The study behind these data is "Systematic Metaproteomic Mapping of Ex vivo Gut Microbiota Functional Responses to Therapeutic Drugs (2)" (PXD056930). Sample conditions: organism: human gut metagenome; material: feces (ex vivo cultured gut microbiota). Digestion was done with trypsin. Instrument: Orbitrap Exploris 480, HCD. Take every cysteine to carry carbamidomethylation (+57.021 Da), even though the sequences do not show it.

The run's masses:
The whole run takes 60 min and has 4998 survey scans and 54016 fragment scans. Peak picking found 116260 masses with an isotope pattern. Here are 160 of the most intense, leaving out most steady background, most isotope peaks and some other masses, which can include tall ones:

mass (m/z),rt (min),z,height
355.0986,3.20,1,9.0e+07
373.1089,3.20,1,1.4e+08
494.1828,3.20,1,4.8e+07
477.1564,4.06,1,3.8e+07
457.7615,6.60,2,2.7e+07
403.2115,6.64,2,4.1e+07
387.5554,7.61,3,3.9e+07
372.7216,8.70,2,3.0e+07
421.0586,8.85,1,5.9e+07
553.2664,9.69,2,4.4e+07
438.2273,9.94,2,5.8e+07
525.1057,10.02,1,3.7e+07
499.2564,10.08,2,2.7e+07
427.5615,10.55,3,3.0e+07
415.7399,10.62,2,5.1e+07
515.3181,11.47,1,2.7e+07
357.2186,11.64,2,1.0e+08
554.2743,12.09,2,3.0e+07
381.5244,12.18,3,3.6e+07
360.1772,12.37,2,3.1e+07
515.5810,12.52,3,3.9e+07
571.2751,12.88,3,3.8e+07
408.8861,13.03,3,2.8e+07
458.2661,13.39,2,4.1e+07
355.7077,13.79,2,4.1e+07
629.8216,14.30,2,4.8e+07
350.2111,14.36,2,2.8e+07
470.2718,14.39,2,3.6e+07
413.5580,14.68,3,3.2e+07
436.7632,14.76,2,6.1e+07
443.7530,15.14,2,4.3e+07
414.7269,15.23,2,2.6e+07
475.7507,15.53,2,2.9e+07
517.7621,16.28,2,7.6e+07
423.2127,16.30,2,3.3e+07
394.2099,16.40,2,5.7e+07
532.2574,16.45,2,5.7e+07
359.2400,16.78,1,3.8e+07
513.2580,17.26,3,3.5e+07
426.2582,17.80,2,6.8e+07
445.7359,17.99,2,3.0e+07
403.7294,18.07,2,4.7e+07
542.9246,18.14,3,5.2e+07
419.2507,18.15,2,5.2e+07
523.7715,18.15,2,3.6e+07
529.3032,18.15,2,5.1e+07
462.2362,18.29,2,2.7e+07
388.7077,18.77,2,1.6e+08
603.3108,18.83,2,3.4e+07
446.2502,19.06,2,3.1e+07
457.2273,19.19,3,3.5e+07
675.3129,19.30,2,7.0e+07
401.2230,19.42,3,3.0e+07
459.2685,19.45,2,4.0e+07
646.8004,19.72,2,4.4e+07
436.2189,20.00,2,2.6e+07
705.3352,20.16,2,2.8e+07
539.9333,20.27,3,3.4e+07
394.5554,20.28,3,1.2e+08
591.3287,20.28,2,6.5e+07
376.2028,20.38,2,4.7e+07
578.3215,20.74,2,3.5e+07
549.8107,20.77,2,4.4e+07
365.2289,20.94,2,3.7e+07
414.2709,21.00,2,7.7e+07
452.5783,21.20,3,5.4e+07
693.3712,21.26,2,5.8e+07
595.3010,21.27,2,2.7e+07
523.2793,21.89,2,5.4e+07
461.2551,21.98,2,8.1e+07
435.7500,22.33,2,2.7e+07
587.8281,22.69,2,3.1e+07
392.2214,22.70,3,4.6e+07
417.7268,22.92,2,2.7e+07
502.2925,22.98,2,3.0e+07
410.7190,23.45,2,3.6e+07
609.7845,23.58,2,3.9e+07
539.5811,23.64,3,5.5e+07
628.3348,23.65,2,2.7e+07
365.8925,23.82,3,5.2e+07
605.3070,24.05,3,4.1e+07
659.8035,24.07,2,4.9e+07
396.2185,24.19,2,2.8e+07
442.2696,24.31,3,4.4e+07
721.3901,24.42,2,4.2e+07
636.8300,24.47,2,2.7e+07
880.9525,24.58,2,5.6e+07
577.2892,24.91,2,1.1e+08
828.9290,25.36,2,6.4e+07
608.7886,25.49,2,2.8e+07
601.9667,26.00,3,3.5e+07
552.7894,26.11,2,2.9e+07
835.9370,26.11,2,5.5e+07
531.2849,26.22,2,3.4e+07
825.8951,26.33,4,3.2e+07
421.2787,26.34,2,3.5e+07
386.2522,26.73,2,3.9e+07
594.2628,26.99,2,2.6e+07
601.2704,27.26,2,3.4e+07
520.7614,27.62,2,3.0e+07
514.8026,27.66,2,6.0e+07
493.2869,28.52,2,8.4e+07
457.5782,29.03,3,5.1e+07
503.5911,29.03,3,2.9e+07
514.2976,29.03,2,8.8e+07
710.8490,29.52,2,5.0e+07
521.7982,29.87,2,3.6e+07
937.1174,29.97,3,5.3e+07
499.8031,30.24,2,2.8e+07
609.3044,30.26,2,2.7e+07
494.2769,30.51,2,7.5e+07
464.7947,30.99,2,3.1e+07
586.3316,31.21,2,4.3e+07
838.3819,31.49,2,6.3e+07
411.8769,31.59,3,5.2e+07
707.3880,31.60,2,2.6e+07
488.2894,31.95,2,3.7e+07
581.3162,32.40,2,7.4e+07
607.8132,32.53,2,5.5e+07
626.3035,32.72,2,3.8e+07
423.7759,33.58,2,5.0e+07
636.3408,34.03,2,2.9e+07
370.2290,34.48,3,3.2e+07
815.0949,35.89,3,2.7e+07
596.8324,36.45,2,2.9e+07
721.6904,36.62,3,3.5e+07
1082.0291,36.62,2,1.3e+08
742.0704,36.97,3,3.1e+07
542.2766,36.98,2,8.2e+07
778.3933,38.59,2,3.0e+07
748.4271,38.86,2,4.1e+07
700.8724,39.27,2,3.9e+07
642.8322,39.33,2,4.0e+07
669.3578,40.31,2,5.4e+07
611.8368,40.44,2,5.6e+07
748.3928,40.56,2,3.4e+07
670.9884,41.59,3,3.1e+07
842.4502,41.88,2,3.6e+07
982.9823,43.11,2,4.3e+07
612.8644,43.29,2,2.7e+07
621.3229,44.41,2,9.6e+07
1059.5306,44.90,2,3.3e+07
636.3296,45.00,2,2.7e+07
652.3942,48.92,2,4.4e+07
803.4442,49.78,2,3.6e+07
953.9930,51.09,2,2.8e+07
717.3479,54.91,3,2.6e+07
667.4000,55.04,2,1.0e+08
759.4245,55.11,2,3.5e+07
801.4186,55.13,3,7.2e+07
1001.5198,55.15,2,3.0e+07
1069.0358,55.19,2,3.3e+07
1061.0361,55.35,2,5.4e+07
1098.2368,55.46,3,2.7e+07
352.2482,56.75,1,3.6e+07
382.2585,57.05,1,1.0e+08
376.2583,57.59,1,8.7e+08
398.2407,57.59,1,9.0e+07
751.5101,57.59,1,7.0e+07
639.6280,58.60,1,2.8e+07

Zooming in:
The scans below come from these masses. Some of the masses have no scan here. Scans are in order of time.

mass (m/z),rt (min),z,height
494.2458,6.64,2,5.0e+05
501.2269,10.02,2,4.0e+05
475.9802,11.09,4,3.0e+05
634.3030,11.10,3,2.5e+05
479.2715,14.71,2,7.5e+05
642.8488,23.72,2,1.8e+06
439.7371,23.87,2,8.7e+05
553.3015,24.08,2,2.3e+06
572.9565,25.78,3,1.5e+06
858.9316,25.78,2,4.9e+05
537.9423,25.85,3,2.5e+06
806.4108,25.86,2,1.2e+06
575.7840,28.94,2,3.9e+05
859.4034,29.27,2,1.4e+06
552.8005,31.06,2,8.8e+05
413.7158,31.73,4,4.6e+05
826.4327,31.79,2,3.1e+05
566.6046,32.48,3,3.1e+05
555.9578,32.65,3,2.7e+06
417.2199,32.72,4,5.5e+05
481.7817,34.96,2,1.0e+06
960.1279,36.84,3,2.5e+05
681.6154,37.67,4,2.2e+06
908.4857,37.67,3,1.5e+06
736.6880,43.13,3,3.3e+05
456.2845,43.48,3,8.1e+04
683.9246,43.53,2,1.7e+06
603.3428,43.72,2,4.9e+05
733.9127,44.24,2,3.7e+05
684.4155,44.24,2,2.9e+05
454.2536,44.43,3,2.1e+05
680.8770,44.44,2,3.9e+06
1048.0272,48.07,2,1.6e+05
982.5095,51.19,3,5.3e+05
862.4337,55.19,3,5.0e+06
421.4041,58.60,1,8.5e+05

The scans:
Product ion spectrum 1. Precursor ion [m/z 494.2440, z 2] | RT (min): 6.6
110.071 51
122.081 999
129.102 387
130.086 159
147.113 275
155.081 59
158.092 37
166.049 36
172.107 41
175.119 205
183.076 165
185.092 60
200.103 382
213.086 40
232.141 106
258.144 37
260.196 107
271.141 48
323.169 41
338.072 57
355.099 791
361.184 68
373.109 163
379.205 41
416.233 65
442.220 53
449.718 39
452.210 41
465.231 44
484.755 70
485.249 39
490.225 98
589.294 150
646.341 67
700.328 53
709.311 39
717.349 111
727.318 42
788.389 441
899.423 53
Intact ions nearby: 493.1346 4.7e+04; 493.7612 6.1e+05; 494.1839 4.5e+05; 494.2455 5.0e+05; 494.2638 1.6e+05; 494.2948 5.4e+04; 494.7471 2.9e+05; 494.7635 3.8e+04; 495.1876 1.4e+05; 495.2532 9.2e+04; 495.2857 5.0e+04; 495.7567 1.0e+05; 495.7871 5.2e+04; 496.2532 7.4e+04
Identified fragments:
mz,ion
175.119,y1 +R
361.184,y3 +AD
490.225,y4 +E
589.294,y5 +V
717.349,y6 +Q
788.389,y7 +A
200.103,b2 +AQ
271.141,b3 +A
158.092,y1-NH3
700.328,y6-NH3
899.423,y8-NH3
449.718,y8-H2O++
183.076,b2-NH3
172.107,a2
Assignment: AQAQVEADR [98%]

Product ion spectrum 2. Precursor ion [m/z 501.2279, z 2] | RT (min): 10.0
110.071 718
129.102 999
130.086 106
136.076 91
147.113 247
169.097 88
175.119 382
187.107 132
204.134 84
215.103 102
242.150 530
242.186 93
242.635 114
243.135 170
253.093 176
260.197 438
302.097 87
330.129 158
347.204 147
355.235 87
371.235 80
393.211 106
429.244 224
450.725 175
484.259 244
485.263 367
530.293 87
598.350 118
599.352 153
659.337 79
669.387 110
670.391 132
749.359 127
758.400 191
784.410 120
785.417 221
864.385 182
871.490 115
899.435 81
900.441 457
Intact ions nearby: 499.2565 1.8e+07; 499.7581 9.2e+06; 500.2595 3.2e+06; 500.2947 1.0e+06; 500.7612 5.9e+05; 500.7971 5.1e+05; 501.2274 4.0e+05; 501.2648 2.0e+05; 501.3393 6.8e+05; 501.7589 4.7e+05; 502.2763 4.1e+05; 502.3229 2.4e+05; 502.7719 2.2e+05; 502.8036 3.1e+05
Identified fragments:
mz,ion
175.119,y1 +R
749.359,y6
864.385,y7 +D
253.093,b2 +HD
110.071,imm H
Assignment: HDISEMNR [55%] / none of these [45%]

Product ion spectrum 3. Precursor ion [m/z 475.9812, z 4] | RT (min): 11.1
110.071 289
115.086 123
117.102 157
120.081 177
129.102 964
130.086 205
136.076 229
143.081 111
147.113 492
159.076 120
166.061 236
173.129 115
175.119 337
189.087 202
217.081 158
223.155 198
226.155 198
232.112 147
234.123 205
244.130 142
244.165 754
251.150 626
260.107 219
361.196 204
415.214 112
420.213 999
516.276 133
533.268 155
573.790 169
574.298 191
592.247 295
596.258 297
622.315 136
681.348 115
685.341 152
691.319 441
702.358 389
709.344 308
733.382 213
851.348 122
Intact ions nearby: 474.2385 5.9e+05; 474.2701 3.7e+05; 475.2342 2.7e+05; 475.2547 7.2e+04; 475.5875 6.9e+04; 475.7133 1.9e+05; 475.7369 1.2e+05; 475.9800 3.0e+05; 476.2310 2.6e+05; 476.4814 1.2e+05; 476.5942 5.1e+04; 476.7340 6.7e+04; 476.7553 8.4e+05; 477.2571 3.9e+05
Identified fragments:
mz,ion
147.113,y1 +K
516.276,y9++
573.790,y10++ +D
622.315,y11++ +P
415.214,y11+++
129.102,y1-H2O
130.086,y1-NH3
Assignment: GGDKADNPDAESQREALK [60%] / none of these [40%]
Likely co-fragmented peptide: LHQCGLPK, 2+, precursor 476.76. Ions: y2 244.165, b2 251.150, y5 574.298, b5 596.258, y6 702.358, b6 709.344

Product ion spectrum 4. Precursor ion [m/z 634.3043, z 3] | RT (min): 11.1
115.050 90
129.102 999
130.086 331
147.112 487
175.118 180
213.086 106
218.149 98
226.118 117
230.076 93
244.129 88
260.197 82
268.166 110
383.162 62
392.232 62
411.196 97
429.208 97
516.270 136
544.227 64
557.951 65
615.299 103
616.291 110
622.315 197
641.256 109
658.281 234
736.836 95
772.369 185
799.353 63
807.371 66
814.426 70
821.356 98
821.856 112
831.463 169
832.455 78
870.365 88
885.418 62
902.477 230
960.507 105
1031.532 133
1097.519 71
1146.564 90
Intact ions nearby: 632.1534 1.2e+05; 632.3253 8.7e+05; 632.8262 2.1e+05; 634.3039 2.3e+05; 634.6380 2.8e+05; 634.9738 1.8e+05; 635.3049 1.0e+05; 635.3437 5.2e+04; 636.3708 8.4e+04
Identified fragments:
mz,ion
147.112,y1 +K
260.197,y2 +L
831.463,y7
960.507,y8 +E
1031.532,y9 +A
516.270,y9++
1146.564,y10 +D
622.315,y11++ +P
772.369,y14++ +ADN
615.299,y17+++ +GDK
115.050,b2 +GG
230.076,b3 +D
429.208,b5 +KA
544.227,b6 +D
658.281,b7 +N
870.365,b9 +PD
821.356,b16++
129.102,y1-H2O
130.086,y1-NH3
885.418,y16-NH3++
411.196,b5-H2O
641.256,b7-NH3
213.086,internal-PD
244.129,internal-DK
821.856,b16++ M+1
Assignment: GGDKADNPDAESQREALK [99%]

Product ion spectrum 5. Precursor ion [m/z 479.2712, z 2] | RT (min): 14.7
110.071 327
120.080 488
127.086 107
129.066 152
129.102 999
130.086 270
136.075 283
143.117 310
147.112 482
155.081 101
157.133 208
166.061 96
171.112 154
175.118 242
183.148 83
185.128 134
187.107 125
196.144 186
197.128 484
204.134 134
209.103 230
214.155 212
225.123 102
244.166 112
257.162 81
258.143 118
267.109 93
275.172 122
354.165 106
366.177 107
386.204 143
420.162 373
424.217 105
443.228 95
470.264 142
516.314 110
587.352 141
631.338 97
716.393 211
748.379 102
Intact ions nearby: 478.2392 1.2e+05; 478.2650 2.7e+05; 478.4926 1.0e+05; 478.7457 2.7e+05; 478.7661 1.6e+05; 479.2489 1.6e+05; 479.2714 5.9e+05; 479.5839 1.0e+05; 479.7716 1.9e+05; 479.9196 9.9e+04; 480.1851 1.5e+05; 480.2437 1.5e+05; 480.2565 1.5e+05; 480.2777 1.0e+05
Identified fragments:
mz,ion
147.112,y1 +K
275.172,y2 +Q
516.314,y4 +LQ
587.352,y5 +A
716.393,y6 +E
129.102,y1-H2O
130.086,y1-NH3
257.162,y2-H2O
258.143,y2-NH3
386.204,y3-NH3
225.123,b2-NH3
354.165,b3-NH3
424.217,b4-H2O
214.155,a2
470.264,prec-H2O++
Assignment: QIEALQQK [95%]

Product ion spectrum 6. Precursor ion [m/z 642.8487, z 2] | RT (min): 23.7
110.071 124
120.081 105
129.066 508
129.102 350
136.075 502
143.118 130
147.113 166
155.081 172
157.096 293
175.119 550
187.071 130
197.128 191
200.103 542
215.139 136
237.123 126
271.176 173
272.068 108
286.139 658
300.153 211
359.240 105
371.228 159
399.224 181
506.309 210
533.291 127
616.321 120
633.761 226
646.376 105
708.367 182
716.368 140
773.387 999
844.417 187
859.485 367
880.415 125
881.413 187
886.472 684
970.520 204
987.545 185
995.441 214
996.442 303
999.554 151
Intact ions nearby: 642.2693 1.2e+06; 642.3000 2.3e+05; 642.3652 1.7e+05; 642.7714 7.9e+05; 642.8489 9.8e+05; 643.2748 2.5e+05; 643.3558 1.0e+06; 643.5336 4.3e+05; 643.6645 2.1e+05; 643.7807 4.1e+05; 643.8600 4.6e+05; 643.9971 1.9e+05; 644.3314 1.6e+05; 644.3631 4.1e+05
Identified fragments:
mz,ion
175.119,y1 +R
716.368,y6
773.387,y7 +G
886.472,y8 +I
999.554,y9 +I
157.096,b2 +VG
286.139,b3 +E
399.224,b4 +I
129.102,a2
371.228,a4
300.153,internal-GEI
Assignment: VGEIIGNEVAQR [99%]

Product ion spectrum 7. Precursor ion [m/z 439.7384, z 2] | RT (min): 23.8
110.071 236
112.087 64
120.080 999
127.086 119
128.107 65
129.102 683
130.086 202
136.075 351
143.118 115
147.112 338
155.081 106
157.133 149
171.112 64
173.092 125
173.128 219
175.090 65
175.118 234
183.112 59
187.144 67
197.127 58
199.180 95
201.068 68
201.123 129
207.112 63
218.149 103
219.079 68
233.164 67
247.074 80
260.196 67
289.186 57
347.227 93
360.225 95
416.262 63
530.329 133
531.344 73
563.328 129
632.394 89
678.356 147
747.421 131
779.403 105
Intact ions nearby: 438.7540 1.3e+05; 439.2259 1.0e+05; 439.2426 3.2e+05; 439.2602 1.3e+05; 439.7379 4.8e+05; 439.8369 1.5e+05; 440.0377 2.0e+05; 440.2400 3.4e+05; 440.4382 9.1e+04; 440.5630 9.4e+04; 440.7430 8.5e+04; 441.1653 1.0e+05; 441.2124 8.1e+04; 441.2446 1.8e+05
Identified fragments:
mz,ion
147.112,y1 +K
260.196,y2 +L
347.227,y3 +S
531.344,y5 +AL
632.394,y6 +T
747.421,y7 +D
247.074,b2 +MD
129.102,y1-H2O
130.086,y1-NH3
219.079,a2
Assignment: MDTALSLK [99%]

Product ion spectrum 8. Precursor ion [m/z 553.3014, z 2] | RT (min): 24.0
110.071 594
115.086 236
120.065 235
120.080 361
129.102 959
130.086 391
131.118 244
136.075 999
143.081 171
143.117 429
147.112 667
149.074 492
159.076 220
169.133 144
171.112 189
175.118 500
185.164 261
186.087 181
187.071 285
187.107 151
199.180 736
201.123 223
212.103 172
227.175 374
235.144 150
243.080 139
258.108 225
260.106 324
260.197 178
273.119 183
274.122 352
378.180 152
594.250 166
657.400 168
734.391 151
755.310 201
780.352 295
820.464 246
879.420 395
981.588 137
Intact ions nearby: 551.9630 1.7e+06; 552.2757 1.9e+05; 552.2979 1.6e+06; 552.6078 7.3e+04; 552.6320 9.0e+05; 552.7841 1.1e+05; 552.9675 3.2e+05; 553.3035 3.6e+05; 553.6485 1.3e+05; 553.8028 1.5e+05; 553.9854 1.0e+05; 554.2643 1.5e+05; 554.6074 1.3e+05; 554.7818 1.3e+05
Identified fragments:
mz,ion
147.112,y1 +K
378.180,y3 +AC
594.250,y5 +SE
780.352,y7 +SV
879.420,y8 +V
227.175,b2 +LI
129.102,y1-H2O
130.086,y1-NH3
199.180,a2
Assignment: LIVSVSEACK [90%]

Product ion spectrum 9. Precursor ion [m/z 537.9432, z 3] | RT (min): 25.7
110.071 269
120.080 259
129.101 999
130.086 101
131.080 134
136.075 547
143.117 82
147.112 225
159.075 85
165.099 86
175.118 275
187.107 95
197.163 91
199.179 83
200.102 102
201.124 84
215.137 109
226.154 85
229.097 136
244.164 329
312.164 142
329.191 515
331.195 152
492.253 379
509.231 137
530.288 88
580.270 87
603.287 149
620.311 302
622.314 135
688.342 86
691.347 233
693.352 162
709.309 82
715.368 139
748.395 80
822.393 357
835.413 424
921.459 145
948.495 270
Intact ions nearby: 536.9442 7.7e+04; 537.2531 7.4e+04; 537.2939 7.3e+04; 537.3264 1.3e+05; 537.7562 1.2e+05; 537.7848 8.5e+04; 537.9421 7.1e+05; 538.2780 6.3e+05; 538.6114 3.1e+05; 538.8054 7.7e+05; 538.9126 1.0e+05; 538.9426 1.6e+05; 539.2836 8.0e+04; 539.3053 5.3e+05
Identified fragments:
mz,ion
175.118,y1 +R
329.191,y3 +PG
165.099,y3++
492.253,y4 +Y
620.311,y5 +Q
691.347,y6 +A
509.231,b4
622.314,b5 +L
693.352,b6 +A
822.393,b7 +E
921.459,b8 +V
312.164,y3-NH3
603.287,y5-NH3
215.137,a2
200.102,internal-AQ
110.071,imm H
136.075,imm Y
Assignment: IEEHLAEVAQYPGR [99%]
Likely co-fragmented peptide: KLFDEISPK, 2+, precursor 538.80. Ions: y1 147.112, y2 244.164, y3 331.195, y6 688.342, y7 835.413, y8 948.495

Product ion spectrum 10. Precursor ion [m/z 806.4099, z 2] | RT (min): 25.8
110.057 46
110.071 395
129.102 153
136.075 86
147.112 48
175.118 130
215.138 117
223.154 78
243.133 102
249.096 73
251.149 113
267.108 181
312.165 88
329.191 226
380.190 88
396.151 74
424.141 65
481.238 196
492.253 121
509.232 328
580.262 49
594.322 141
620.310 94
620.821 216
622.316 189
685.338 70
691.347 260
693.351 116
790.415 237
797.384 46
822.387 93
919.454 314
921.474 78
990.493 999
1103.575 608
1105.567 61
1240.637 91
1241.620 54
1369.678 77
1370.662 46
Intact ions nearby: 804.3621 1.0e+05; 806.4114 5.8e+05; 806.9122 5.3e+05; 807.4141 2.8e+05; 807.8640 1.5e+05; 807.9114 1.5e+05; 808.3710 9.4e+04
The same neutral mass as scan 9, at another charge and at about the same time. The peaks in common include scan 9's b5, b6, b7, y1, y3, y4, y5 and y6.
Identified fragments:
mz,ion
175.118,y1 +R
329.191,y3 +PG
492.253,y4 +Y
620.310,y5 +Q
691.347,y6 +A
790.415,y7 +V
919.454,y8 +E
990.493,y9 +A
1103.575,y10 +L
1240.637,y11 +H
620.821,y11++
1369.678,y12 +E
685.338,y12++
243.133,b2 +IE
509.232,b4 +EH
622.316,b5 +L
693.351,b6 +A
822.387,b7 +E
312.165,y3-NH3
215.138,a2
481.238,a4
594.322,a5
223.154,internal-HL-CO
249.096,internal-EH-H2O
251.149,internal-HL
267.108,internal-EH
380.190,internal-EHL
396.151,internal-EEH
110.071,imm H
136.075,imm Y
Assignment: IEEHLAEVAQYPGR [99%]

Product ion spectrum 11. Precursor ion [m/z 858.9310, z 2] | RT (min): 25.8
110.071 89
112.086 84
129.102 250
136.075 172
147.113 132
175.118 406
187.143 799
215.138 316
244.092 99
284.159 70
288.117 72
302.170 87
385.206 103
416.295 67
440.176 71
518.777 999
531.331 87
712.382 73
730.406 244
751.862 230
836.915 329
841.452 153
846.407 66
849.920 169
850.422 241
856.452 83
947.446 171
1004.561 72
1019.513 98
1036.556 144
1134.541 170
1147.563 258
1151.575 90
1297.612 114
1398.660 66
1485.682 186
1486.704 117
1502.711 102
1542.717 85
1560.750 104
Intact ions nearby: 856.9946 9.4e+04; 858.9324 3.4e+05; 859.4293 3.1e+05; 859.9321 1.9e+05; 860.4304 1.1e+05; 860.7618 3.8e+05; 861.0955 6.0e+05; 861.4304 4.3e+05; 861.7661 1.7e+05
Identified fragments:
mz,ion
175.118,y1 +R
531.331,y4 +VTR
1036.556,y8
518.777,y8++
1151.575,y9 +D
1502.711,y12 +STY
751.862,y12++
215.138,b2 +TI
302.170,b3 +S
856.452,y7-NH3
1019.513,y8-NH3
1134.541,y9-NH3
1297.612,y10-NH3
1398.660,y11-NH3
1485.682,y12-NH3
284.159,b3-H2O
385.206,b4-H2O
187.143,a2
849.920,prec-H2O++
850.422,prec-NH3++
112.086,imm R-NH3
136.075,imm Y
Assignment: TISTYDYNVEVTRR [90%]

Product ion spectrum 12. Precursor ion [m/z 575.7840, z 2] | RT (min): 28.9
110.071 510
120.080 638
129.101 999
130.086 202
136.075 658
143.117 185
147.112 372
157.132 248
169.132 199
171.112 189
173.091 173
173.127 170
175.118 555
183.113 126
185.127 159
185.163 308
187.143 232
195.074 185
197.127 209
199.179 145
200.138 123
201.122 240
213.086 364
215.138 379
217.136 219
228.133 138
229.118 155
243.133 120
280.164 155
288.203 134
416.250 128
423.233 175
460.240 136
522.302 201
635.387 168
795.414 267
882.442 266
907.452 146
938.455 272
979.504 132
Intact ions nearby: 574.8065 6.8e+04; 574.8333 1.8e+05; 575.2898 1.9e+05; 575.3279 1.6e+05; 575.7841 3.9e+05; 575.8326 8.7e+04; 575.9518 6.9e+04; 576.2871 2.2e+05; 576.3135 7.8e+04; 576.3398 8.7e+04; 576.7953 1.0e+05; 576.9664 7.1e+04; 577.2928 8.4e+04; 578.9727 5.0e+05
Identified fragments:
mz,ion
175.118,y1 +R
423.233,y3 +FT
522.302,y4 +V
635.387,y5 +L
795.414,y6 +C
882.442,y7 +S
979.504,y8 +P
120.080,imm F
Assignment: NGPSCLVFTR [99%]

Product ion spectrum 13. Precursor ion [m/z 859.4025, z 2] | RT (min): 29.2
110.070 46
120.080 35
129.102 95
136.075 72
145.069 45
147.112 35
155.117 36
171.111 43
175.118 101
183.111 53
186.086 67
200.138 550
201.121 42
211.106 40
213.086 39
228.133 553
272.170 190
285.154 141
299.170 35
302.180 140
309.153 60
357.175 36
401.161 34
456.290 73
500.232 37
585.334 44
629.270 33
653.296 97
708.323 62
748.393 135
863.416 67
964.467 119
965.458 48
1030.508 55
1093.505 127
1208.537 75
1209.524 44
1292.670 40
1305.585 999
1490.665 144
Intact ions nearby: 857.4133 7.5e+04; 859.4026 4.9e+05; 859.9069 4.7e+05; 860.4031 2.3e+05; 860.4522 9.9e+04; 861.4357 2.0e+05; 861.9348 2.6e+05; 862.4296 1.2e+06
Identified fragments:
mz,ion
175.118,y1 +R
272.170,y2 +P
456.290,y4 +AI
585.334,y5 +E
748.393,y6 +Y
863.416,y7 +D
964.467,y8 +T
1093.505,y9 +E
1208.537,y10 +D
1305.585,y11 +P
653.296,y11++
1490.665,y13 +GQ
228.133,b2 +NL
285.154,b3 +G
708.323,y12-H2O++
211.106,b2-NH3
200.138,a2
171.111,internal-LG
186.086,internal-GQ
213.086,internal-PD
299.170,internal-LGQ
136.075,imm Y
Assignment: NLGQPDETDYEAIPR [99%]

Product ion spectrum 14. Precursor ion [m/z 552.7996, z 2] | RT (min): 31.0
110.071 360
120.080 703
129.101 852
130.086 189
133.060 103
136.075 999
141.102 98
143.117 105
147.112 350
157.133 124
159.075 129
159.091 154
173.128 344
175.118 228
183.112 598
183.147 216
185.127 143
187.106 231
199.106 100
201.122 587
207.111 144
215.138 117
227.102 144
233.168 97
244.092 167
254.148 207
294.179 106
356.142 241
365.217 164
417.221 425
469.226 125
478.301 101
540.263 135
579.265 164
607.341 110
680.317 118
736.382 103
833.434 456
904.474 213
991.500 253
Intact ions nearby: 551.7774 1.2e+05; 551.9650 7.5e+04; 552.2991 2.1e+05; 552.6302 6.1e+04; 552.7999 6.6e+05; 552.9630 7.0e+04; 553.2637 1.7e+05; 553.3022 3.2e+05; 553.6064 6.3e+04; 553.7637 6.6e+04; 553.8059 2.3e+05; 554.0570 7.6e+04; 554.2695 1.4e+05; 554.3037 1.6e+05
Identified fragments:
mz,ion
147.112,y1 +K
294.179,y2 +F
365.217,y3 +A
478.301,y4 +I
607.341,y5 +E
736.382,y6 +E
833.434,y7 +P
417.221,y7++
904.474,y8 +A
991.500,y9 +S
201.122,b2 +IS
129.101,y1-H2O
130.086,y1-NH3
183.112,b2-H2O
254.148,b3-H2O
173.128,a2
157.133,internal-IA-CO
159.075,internal-SA
185.127,internal-IA
199.106,internal-PE-CO
227.102,internal-PE
356.142,internal-PEE
469.226,internal-PEEI
540.263,internal-PEEIA
120.080,imm F
Assignment: ISAPEEIAFK [99%]

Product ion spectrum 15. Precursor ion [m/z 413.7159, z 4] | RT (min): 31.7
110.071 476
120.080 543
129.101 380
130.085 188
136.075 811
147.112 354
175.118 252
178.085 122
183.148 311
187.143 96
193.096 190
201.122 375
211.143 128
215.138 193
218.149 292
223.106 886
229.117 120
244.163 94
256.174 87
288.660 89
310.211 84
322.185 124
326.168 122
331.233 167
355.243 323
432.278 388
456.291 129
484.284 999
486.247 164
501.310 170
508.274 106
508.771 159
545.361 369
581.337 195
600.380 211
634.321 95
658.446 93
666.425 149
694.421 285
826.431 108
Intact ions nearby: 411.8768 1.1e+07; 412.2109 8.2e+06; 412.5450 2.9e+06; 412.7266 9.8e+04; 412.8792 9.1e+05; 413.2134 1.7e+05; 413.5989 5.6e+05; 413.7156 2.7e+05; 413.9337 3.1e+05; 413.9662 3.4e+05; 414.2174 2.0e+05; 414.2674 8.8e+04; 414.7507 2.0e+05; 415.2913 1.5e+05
Identified fragments:
mz,ion
147.112,y1 +K
826.431,y7
129.101,y1-H2O
130.085,y1-NH3
223.106,a2
110.071,imm H
136.075,imm Y
Assignment: SYPLDIHSVQDHLK [60%] / none of these [40%]
Likely co-fragmented peptide: RVVEPLITLAK, 3+, precursor 413.60. Ions: y2 218.149, b2 256.174, y3 331.233, b3 355.243, y4 432.278, b4 484.284, b5 581.337, y6 658.446, b6 694.421

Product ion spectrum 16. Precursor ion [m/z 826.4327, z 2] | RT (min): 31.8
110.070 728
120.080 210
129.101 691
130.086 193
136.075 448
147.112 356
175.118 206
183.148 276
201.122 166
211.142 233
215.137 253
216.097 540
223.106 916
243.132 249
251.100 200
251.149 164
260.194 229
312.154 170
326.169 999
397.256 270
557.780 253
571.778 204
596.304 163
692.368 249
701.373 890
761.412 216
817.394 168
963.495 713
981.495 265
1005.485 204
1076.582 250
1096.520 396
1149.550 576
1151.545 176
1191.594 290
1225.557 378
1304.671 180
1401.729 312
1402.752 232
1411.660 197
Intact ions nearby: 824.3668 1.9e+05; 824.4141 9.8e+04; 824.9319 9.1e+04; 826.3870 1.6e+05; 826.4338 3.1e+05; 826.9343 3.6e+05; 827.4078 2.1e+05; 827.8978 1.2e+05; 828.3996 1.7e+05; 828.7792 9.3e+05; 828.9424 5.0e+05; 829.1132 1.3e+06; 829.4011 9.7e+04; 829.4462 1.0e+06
Identified fragments:
mz,ion
147.112,y1 +K
260.194,y2 +L
397.256,y3 +H
963.495,y8
1076.582,y9 +I
1191.594,y10 +D
596.304,y10++
1304.671,y11 +L
1401.729,y12 +P
701.373,y12++
251.100,b2 +SY
129.101,y1-H2O
130.086,y1-NH3
692.368,y12-H2O++
223.106,a2
183.148,internal-PL-CO
211.142,internal-PL
251.149,internal-IH
326.169,internal-PLD
110.070,imm H
136.075,imm Y
Assignment: SYPLDIHSVQDHLK [90%]

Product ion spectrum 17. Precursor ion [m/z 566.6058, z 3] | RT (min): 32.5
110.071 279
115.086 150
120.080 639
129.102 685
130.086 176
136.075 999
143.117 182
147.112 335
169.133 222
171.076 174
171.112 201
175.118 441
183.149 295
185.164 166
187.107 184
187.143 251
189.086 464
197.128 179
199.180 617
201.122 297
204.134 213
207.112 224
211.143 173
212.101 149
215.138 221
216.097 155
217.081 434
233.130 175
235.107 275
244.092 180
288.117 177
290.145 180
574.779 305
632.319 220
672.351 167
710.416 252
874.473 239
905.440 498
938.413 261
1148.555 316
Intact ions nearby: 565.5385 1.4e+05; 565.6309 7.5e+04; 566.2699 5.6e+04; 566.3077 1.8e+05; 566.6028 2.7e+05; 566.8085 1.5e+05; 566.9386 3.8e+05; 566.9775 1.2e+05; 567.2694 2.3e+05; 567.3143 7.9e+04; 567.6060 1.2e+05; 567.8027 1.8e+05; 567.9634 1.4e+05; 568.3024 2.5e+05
Identified fragments:
mz,ion
175.118,y1 +R
290.145,y2 +D
938.413,y7
1148.555,y9 +PI
574.779,y9++
217.081,b2 +SE
288.117,b3 +A
189.086,a2
120.080,imm F
136.075,imm Y
Assignment: SEAYVPIEEFKDDR [90%]

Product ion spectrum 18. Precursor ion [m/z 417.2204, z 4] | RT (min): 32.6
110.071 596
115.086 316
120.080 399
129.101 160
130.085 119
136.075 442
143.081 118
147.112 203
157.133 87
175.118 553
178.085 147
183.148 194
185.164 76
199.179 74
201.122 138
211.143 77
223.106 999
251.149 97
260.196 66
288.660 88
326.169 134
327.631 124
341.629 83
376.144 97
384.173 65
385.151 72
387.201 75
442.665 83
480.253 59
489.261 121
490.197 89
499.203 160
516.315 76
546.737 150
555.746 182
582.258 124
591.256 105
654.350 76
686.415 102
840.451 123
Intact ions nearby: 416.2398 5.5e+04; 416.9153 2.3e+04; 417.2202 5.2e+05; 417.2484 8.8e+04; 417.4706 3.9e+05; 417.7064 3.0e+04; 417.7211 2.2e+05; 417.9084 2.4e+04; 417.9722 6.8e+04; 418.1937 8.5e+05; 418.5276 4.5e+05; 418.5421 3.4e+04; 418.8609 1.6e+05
Identified fragments: nothing assigned
Assignment: no reliable match

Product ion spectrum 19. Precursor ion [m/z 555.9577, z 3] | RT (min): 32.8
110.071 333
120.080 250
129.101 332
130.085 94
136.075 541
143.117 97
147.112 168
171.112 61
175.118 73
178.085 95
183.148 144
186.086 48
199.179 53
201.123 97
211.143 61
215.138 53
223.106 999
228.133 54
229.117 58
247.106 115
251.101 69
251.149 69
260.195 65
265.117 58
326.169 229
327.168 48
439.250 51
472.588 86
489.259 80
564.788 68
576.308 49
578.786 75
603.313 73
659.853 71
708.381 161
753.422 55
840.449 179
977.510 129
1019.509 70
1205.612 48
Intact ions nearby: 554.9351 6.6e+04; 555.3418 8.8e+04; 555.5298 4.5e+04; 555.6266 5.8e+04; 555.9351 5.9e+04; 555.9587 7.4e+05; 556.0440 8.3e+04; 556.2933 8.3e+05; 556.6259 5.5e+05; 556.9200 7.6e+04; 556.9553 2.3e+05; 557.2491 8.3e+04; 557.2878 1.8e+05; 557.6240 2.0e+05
Identified fragments: nothing assigned
Assignment: unassigned

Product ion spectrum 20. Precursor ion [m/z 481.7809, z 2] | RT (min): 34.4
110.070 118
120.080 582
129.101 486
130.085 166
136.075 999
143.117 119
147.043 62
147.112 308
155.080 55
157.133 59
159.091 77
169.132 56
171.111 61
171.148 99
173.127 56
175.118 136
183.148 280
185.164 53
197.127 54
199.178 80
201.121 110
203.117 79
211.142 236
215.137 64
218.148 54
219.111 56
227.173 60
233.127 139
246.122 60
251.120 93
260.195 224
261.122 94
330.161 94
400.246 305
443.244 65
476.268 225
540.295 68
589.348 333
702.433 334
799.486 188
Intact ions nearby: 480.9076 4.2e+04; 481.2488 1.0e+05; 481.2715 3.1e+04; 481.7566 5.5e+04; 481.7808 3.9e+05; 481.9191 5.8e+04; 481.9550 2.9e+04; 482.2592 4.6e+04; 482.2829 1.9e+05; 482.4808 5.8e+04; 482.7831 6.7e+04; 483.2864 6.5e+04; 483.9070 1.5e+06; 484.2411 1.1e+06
Identified fragments:
mz,ion
147.112,y1 +K
260.195,y2 +L
476.268,y4 +SE
589.348,y5 +I
702.433,y6 +L
799.486,y7 +P
400.246,y7++
261.122,b2 +YP
129.101,y1-H2O
130.085,y1-NH3
233.127,a2
173.127,internal-IS-CO
183.148,internal-PL-CO
199.178,internal-LI-CO
201.121,internal-IS
211.142,internal-PL
227.173,internal-LI
330.161,internal-ISE
443.244,internal-LISE
540.295,internal-PLISE
136.075,imm Y
Assignment: YPLISELK [50%] / YPLLSELK [50%]
These differ only by I and L, which have the same mass.

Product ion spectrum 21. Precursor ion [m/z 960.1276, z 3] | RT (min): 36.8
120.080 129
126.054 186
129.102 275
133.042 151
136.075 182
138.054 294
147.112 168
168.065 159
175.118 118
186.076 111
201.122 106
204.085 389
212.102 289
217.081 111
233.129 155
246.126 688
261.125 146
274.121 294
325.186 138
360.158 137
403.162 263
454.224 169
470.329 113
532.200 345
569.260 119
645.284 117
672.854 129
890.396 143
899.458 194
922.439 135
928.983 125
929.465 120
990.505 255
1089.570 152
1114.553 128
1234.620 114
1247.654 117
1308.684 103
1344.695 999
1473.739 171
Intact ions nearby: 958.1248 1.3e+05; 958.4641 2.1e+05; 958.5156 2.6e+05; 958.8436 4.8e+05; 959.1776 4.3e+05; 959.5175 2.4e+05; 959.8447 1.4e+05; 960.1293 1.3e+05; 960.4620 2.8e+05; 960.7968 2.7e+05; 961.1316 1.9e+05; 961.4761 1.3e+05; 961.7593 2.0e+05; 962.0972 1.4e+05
Identified fragments:
mz,ion
147.112,y1 +K
990.505,y9
1089.570,y10 +V
1247.654,y12 +SA
1344.695,y13 +P
672.854,y13++
1473.739,y14 +E
899.458,y17++ +PNL
274.121,b2 +CI
403.162,b3 +E
532.200,b4 +E
645.284,b5 +I
129.102,y1-H2O
133.042,a1
246.126,a2
201.122,internal-VT
212.102,internal-PN
325.186,internal-PNL
454.224,internal-PNLE
136.075,imm Y
Assignment: CIEEIGTYDPNLEPSAVTVDEEAAKK [90%]

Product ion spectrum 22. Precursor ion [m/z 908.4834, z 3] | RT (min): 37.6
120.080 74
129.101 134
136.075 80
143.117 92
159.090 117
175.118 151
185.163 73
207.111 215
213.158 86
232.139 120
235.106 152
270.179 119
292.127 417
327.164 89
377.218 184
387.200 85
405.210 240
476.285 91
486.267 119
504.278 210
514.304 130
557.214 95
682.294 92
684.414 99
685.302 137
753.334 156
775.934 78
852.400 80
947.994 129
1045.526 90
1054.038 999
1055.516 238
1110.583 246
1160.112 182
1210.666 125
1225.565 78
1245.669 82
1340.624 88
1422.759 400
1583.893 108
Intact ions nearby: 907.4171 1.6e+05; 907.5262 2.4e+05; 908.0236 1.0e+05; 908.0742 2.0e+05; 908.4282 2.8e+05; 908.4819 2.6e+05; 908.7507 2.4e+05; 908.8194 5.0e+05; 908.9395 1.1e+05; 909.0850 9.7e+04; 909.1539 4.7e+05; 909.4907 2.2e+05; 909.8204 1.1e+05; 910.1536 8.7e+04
Identified fragments:
mz,ion
175.118,y1 +R
514.304,y5
684.414,y7 +AV
1422.759,y14
775.934,y15++ +K
947.994,y19++
1054.038,y21++ +PD
1110.583,y22++ +I
1160.112,y23++ +V
235.106,b2 +SF
292.127,b3 +G
405.210,b4 +I
504.278,b5 +V
1045.526,y21-NH3++
387.200,b4-H2O
486.267,b5-H2O
207.111,a2
377.218,a4
476.285,a5
185.163,internal-IV-CO
213.158,internal-IV
270.179,internal-GIV
557.214,internal-PDSAGE
120.080,imm F
Assignment: SFGIVIPDSAGEKPDQGEVIAVGPGKR [90%]

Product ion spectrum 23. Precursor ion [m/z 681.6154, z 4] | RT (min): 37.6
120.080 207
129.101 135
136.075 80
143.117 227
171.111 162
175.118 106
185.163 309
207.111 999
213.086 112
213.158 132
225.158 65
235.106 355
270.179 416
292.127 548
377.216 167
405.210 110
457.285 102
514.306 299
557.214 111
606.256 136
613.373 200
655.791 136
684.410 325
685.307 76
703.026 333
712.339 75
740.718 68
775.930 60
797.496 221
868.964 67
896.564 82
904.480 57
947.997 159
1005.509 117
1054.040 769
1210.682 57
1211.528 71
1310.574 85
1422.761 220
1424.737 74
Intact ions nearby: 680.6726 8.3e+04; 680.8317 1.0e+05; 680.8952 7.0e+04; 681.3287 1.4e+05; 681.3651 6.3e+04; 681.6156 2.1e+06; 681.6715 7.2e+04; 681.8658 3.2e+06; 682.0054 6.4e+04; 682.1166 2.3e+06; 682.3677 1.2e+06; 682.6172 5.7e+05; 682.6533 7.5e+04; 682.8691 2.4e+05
Same neutral mass as scan 22, at another charge and at about the same time. Shared peaks include scan 22's b4, y1, y5, y7, y14, y15++, y19++ and y21++.
Identified fragments:
mz,ion
175.118,y1 +R
457.285,y4 +PGK
514.306,y5 +G
613.373,y6 +V
684.410,y7 +A
797.496,y8 +I
896.564,y9 +V
1210.682,y12 +QGE
1422.761,y14 +PD
775.930,y15++ +K
868.964,y17++ +GE
904.480,y18++ +A
947.997,y19++ +S
1005.509,y20++ +D
1054.040,y21++ +P
703.026,y21+++
740.718,y22+++ +I
235.106,b2 +SF
292.127,b3 +G
405.210,b4 +I
207.111,a2
377.216,a4
143.117,internal-GI-CO
171.111,internal-GI
185.163,internal-IV-CO
213.086,internal-PD
213.158,internal-IV
270.179,internal-GIV
557.214,internal-PDSAGE
120.080,imm F
Assignment: SFGIVIPDSAGEKPDQGEVIAVGPGKR [99%]

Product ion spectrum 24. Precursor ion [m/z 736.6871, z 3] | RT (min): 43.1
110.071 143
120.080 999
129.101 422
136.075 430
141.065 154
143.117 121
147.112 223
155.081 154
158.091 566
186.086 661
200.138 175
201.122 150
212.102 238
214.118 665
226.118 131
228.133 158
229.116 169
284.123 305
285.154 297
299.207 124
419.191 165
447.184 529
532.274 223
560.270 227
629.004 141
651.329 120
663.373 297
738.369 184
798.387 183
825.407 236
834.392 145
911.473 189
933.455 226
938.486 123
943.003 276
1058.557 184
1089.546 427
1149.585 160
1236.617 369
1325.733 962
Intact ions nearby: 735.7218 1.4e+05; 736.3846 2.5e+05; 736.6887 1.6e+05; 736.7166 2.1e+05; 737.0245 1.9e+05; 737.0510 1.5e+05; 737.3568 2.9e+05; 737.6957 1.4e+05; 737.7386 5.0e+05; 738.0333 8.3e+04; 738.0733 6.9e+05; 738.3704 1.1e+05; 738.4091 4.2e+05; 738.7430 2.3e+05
Identified fragments:
mz,ion
147.112,y1 +K
834.392,y7
933.455,y8 +V
1089.546,y10 +GV
1236.617,y11 +F
186.086,b2 +NA
285.154,b3 +V
129.101,y1-H2O
158.091,a2
120.080,imm F
Assignment: NAVEMEANLFGVVNDTNDKK [90%]

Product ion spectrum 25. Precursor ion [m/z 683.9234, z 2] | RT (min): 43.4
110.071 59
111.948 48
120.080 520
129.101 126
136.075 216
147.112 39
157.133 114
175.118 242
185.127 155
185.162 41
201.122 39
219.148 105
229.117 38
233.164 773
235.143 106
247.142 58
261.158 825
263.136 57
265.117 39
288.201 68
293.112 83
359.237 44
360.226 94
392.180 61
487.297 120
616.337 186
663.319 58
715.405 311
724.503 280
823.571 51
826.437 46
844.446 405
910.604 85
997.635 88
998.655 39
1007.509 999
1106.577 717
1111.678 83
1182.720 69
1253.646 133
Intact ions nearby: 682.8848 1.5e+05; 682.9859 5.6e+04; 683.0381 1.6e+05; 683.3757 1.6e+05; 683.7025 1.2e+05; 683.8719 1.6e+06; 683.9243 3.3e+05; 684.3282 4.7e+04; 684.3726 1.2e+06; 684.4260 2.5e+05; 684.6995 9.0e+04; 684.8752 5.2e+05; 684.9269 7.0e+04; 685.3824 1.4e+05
Identified fragments:
mz,ion
175.118,y1 +R
288.201,y2 +I
724.503,y6
823.571,y7 +V
910.604,y8 +S
997.635,y9 +S
1111.678,y10 +N
1182.720,y11 +A
185.127,b2 +IA
157.133,a2
Assignment: IAANSSVPLLIIR [99%]

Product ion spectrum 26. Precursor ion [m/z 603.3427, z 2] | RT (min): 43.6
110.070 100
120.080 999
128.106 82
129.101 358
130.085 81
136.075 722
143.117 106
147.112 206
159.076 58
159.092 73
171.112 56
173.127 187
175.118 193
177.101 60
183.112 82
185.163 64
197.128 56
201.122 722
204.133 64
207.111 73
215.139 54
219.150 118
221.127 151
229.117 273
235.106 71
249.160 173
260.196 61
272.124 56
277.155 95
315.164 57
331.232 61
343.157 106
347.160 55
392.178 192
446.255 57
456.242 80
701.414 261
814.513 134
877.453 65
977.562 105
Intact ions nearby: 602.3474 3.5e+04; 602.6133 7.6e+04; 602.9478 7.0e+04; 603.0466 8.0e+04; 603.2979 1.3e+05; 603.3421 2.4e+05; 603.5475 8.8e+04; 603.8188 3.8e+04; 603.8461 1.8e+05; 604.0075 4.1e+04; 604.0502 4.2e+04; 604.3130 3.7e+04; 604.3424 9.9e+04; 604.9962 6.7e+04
Identified fragments:
mz,ion
147.112,y1 +K
260.196,y2 +L
331.232,y3 +A
446.255,y4 +D
701.414,y7 +VGV
977.562,y9 +YL
229.117,b2 +DI
392.178,b3 +Y
129.101,y1-H2O
130.085,y1-NH3
201.122,a2
249.160,internal-IY-CO
272.124,internal-GVD
277.155,internal-IY
343.157,internal-GVDA
136.075,imm Y
Assignment: DIYLVGVDALK [99%]

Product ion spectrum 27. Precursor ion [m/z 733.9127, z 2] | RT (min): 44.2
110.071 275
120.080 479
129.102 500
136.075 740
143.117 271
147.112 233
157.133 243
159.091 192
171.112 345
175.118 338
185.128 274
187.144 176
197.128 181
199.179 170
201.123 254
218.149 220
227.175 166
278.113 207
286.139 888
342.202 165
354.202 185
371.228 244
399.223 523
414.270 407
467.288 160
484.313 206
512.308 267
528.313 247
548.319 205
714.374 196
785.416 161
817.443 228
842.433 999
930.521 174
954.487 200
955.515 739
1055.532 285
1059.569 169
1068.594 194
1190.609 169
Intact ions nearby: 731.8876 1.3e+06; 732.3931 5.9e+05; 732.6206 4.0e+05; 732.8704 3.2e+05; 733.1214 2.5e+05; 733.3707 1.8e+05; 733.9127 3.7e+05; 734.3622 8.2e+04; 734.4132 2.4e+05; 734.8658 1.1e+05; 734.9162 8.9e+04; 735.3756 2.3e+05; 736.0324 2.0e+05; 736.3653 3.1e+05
Identified fragments:
mz,ion
147.112,y1 +K
218.149,y2 +A
414.270,y4 +PV
528.313,y5 +N
714.374,y7 +AD
785.416,y8 +A
842.433,y9 +G
955.515,y10 +L
1068.594,y11 +L
171.112,b2 +GL
286.139,b3 +D
399.223,b4 +L
512.308,b5 +L
129.102,y1-H2O
201.123,y2-NH3
143.117,a2
371.228,a4
484.313,a5
197.128,internal-PV
199.179,internal-LL-CO
227.175,internal-LL
342.202,internal-LDL
Assignment: GLDLLLGAADNPVAK [99%]

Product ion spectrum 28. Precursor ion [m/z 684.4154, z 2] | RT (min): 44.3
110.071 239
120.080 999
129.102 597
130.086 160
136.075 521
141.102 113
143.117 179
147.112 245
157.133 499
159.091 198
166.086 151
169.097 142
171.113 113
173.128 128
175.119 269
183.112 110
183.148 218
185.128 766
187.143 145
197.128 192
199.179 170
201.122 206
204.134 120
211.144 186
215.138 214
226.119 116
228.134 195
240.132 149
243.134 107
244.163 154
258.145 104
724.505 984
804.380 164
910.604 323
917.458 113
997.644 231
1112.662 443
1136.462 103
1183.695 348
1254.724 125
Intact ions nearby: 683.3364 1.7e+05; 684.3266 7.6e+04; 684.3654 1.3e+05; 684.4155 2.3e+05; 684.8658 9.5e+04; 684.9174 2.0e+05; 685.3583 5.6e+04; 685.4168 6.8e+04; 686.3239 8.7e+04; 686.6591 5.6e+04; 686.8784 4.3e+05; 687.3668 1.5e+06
Compared with scan 25, the neutral mass is about 0.98 Da heavier. Shared peaks include scan 25's b2, y1, y6, y8 and y9. Moved by the same mass: scan 25's y10 to 1112.662, y11 to 1183.695.
Identified fragments:
mz,ion
175.119,y1 +R
724.505,y6
910.604,y8 +SV
997.644,y9 +S
1112.662,y10 +N(+0.98)
1183.695,y11 +A
1254.724,y12 +A
185.128,b2 +IA
157.133,a2
Assignment: IAAN(+0.98)SSVPLLIIR [99%]

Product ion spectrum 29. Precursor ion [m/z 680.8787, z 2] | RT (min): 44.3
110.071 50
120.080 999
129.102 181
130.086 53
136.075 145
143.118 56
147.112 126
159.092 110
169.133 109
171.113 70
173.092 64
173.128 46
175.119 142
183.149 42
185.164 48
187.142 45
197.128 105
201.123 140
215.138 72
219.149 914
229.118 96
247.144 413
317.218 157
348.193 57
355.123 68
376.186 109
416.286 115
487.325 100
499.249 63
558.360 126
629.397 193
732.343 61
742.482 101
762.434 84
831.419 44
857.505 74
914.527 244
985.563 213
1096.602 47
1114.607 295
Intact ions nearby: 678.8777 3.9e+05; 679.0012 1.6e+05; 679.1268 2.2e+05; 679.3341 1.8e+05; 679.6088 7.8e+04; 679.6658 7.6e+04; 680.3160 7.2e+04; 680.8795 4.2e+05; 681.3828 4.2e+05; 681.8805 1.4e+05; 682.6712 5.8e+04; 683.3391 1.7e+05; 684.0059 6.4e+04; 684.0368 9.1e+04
Identified fragments:
mz,ion
147.112,y1 +K
317.218,y3 +GL
416.286,y4 +V
487.325,y5 +A
558.360,y6 +A
629.397,y7 +A
742.482,y8 +I
857.505,y9 +D
914.527,y10 +G
985.563,y11 +A
1114.607,y12 +E
247.144,b2 +FV
376.186,b3 +E
129.102,y1-H2O
130.086,y1-NH3
1096.602,y12-H2O
219.149,a2
348.193,a3
143.118,internal-AV-CO
171.113,internal-AV
201.123,internal-VE-CO
229.118,internal-VE
120.080,imm F
Assignment: FVEAGDIAAAVGLK [99%]

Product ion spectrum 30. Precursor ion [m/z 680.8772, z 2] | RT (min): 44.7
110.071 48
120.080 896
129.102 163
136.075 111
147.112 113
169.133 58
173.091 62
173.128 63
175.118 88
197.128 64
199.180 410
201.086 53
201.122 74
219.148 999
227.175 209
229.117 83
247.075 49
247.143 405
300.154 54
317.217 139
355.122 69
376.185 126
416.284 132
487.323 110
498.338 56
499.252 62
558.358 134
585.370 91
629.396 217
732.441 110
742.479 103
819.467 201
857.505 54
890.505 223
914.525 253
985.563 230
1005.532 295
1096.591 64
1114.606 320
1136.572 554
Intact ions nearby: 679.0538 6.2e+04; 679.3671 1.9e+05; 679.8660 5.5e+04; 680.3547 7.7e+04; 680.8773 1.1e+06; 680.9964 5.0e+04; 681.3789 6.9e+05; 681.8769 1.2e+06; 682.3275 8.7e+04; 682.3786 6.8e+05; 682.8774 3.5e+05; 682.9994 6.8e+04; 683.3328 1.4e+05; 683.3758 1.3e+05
The same precursor as scan 29 and at about the same time. Recurring here: that scan's y5, y6, y7, y8, y9, y10, y11 and y12.
Identified fragments:
mz,ion
147.112,y1 +K
317.217,y3 +GL
416.284,y4 +V
487.323,y5 +A
558.358,y6 +A
629.396,y7 +A
742.479,y8 +I
857.505,y9 +D
914.525,y10 +G
985.563,y11 +A
1114.606,y12 +E
247.143,b2 +FV
376.185,b3 +E
129.102,y1-H2O
1096.591,y12-H2O
219.148,a2
173.091,internal-EA-CO
201.086,internal-EA
201.122,internal-VE-CO
229.117,internal-VE
300.154,internal-VEA
120.080,imm F
Assignment: FVEAGDIAAAVGLK [99%]

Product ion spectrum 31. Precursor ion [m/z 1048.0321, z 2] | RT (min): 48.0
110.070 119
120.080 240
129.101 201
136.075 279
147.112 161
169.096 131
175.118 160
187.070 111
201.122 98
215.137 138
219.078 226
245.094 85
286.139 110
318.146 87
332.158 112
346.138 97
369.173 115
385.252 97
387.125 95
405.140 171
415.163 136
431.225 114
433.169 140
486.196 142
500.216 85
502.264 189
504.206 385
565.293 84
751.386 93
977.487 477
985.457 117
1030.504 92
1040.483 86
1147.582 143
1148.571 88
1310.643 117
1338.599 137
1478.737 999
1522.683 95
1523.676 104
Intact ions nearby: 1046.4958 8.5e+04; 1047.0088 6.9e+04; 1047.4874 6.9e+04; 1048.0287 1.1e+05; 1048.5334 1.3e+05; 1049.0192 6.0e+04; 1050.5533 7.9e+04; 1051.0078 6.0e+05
Identified fragments:
mz,ion
147.112,y1 +K
565.293,y5
751.386,y7 +SV
977.487,y9 +PE
1147.582,y11 +VA
1310.643,y12 +Y
1478.737,y14 +PA
219.078,b2 +SM
318.146,b3 +V
433.169,b4 +D
504.206,b5 +A
129.101,y1-H2O
1030.504,y10-H2O
415.163,b4-H2O
486.196,b5-H2O
169.096,internal-PA
187.070,internal-DA
286.139,internal-VDA
332.158,internal-PAY
346.138,internal-MVD
431.225,internal-PAYV
502.264,internal-PAYVA
120.080,imm F
136.075,imm Y
Assignment: SMVDAIPAYVAPESVAAFEK [90%]

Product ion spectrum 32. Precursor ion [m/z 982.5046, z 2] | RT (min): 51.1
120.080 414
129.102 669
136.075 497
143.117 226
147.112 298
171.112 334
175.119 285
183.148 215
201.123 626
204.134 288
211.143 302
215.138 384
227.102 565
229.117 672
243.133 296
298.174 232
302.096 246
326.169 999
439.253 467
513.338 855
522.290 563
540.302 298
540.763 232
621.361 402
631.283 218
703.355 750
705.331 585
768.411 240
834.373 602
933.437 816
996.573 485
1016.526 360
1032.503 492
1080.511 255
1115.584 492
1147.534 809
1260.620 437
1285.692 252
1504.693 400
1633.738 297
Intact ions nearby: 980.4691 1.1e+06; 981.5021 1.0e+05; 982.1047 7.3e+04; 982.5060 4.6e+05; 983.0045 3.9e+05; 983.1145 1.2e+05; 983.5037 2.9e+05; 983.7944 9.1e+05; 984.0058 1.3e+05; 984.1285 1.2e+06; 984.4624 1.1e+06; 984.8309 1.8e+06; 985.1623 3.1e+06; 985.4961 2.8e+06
Identified fragments:
mz,ion
147.112,y1 +K
703.355,y5
1016.526,y8 +ALE
1115.584,y9 +V
1285.692,y11 +GI
215.138,b2 +IT
129.102,y1-H2O
136.075,imm Y
Assignment: ITNGEYGIVALEPCWIK picked at isotope +1 [80%] / ITN(+0.98)GEYGIVALEPCWIK [10%]
Deamidation and a 13C precursor both add about 1 Da.

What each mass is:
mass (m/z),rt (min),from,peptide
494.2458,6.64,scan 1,AQAQVEADR
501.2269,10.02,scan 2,HDISEMNR (uncertain)
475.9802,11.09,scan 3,GGDKADNPDAESQREALK (uncertain)
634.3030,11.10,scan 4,GGDKADNPDAESQREALK
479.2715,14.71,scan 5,QIEALQQK
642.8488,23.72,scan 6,VGEIIGNEVAQR
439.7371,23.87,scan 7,MDTALSLK
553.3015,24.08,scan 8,LIVSVSEACK
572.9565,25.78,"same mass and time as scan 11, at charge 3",TISTYDYNVEVTRR
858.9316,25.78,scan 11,TISTYDYNVEVTRR
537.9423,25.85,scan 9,IEEHLAEVAQYPGR
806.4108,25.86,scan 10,IEEHLAEVAQYPGR
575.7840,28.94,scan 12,NGPSCLVFTR
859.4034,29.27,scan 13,NLGQPDETDYEAIPR
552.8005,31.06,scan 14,ISAPEEIAFK
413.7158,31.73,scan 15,SYPLDIHSVQDHLK (uncertain)
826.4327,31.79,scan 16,SYPLDIHSVQDHLK
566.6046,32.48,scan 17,SEAYVPIEEFKDDR
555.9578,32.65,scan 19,unassigned
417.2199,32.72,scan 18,unassigned
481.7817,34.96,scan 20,YPLISELK (I or L uncertain)
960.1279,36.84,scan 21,CIEEIGTYDPNLEPSAVTVDEEAAKK
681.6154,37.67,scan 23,SFGIVIPDSAGEKPDQGEVIAVGPGKR
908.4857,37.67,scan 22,SFGIVIPDSAGEKPDQGEVIAVGPGKR
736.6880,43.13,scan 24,NAVEMEANLFGVVNDTNDKK
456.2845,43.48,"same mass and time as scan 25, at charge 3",IAANSSVPLLIIR
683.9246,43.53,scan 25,IAANSSVPLLIIR
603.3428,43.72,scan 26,DIYLVGVDALK
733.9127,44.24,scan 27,GLDLLLGAADNPVAK
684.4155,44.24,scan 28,IAAN(+0.98)SSVPLLIIR
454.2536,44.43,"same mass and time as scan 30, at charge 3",FVEAGDIAAAVGLK
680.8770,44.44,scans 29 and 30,FVEAGDIAAAVGLK
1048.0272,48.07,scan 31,SMVDAIPAYVAPESVAAFEK
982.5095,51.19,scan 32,ITNGEYGIVALEPCWIK picked at isotope +1 (uncertain)
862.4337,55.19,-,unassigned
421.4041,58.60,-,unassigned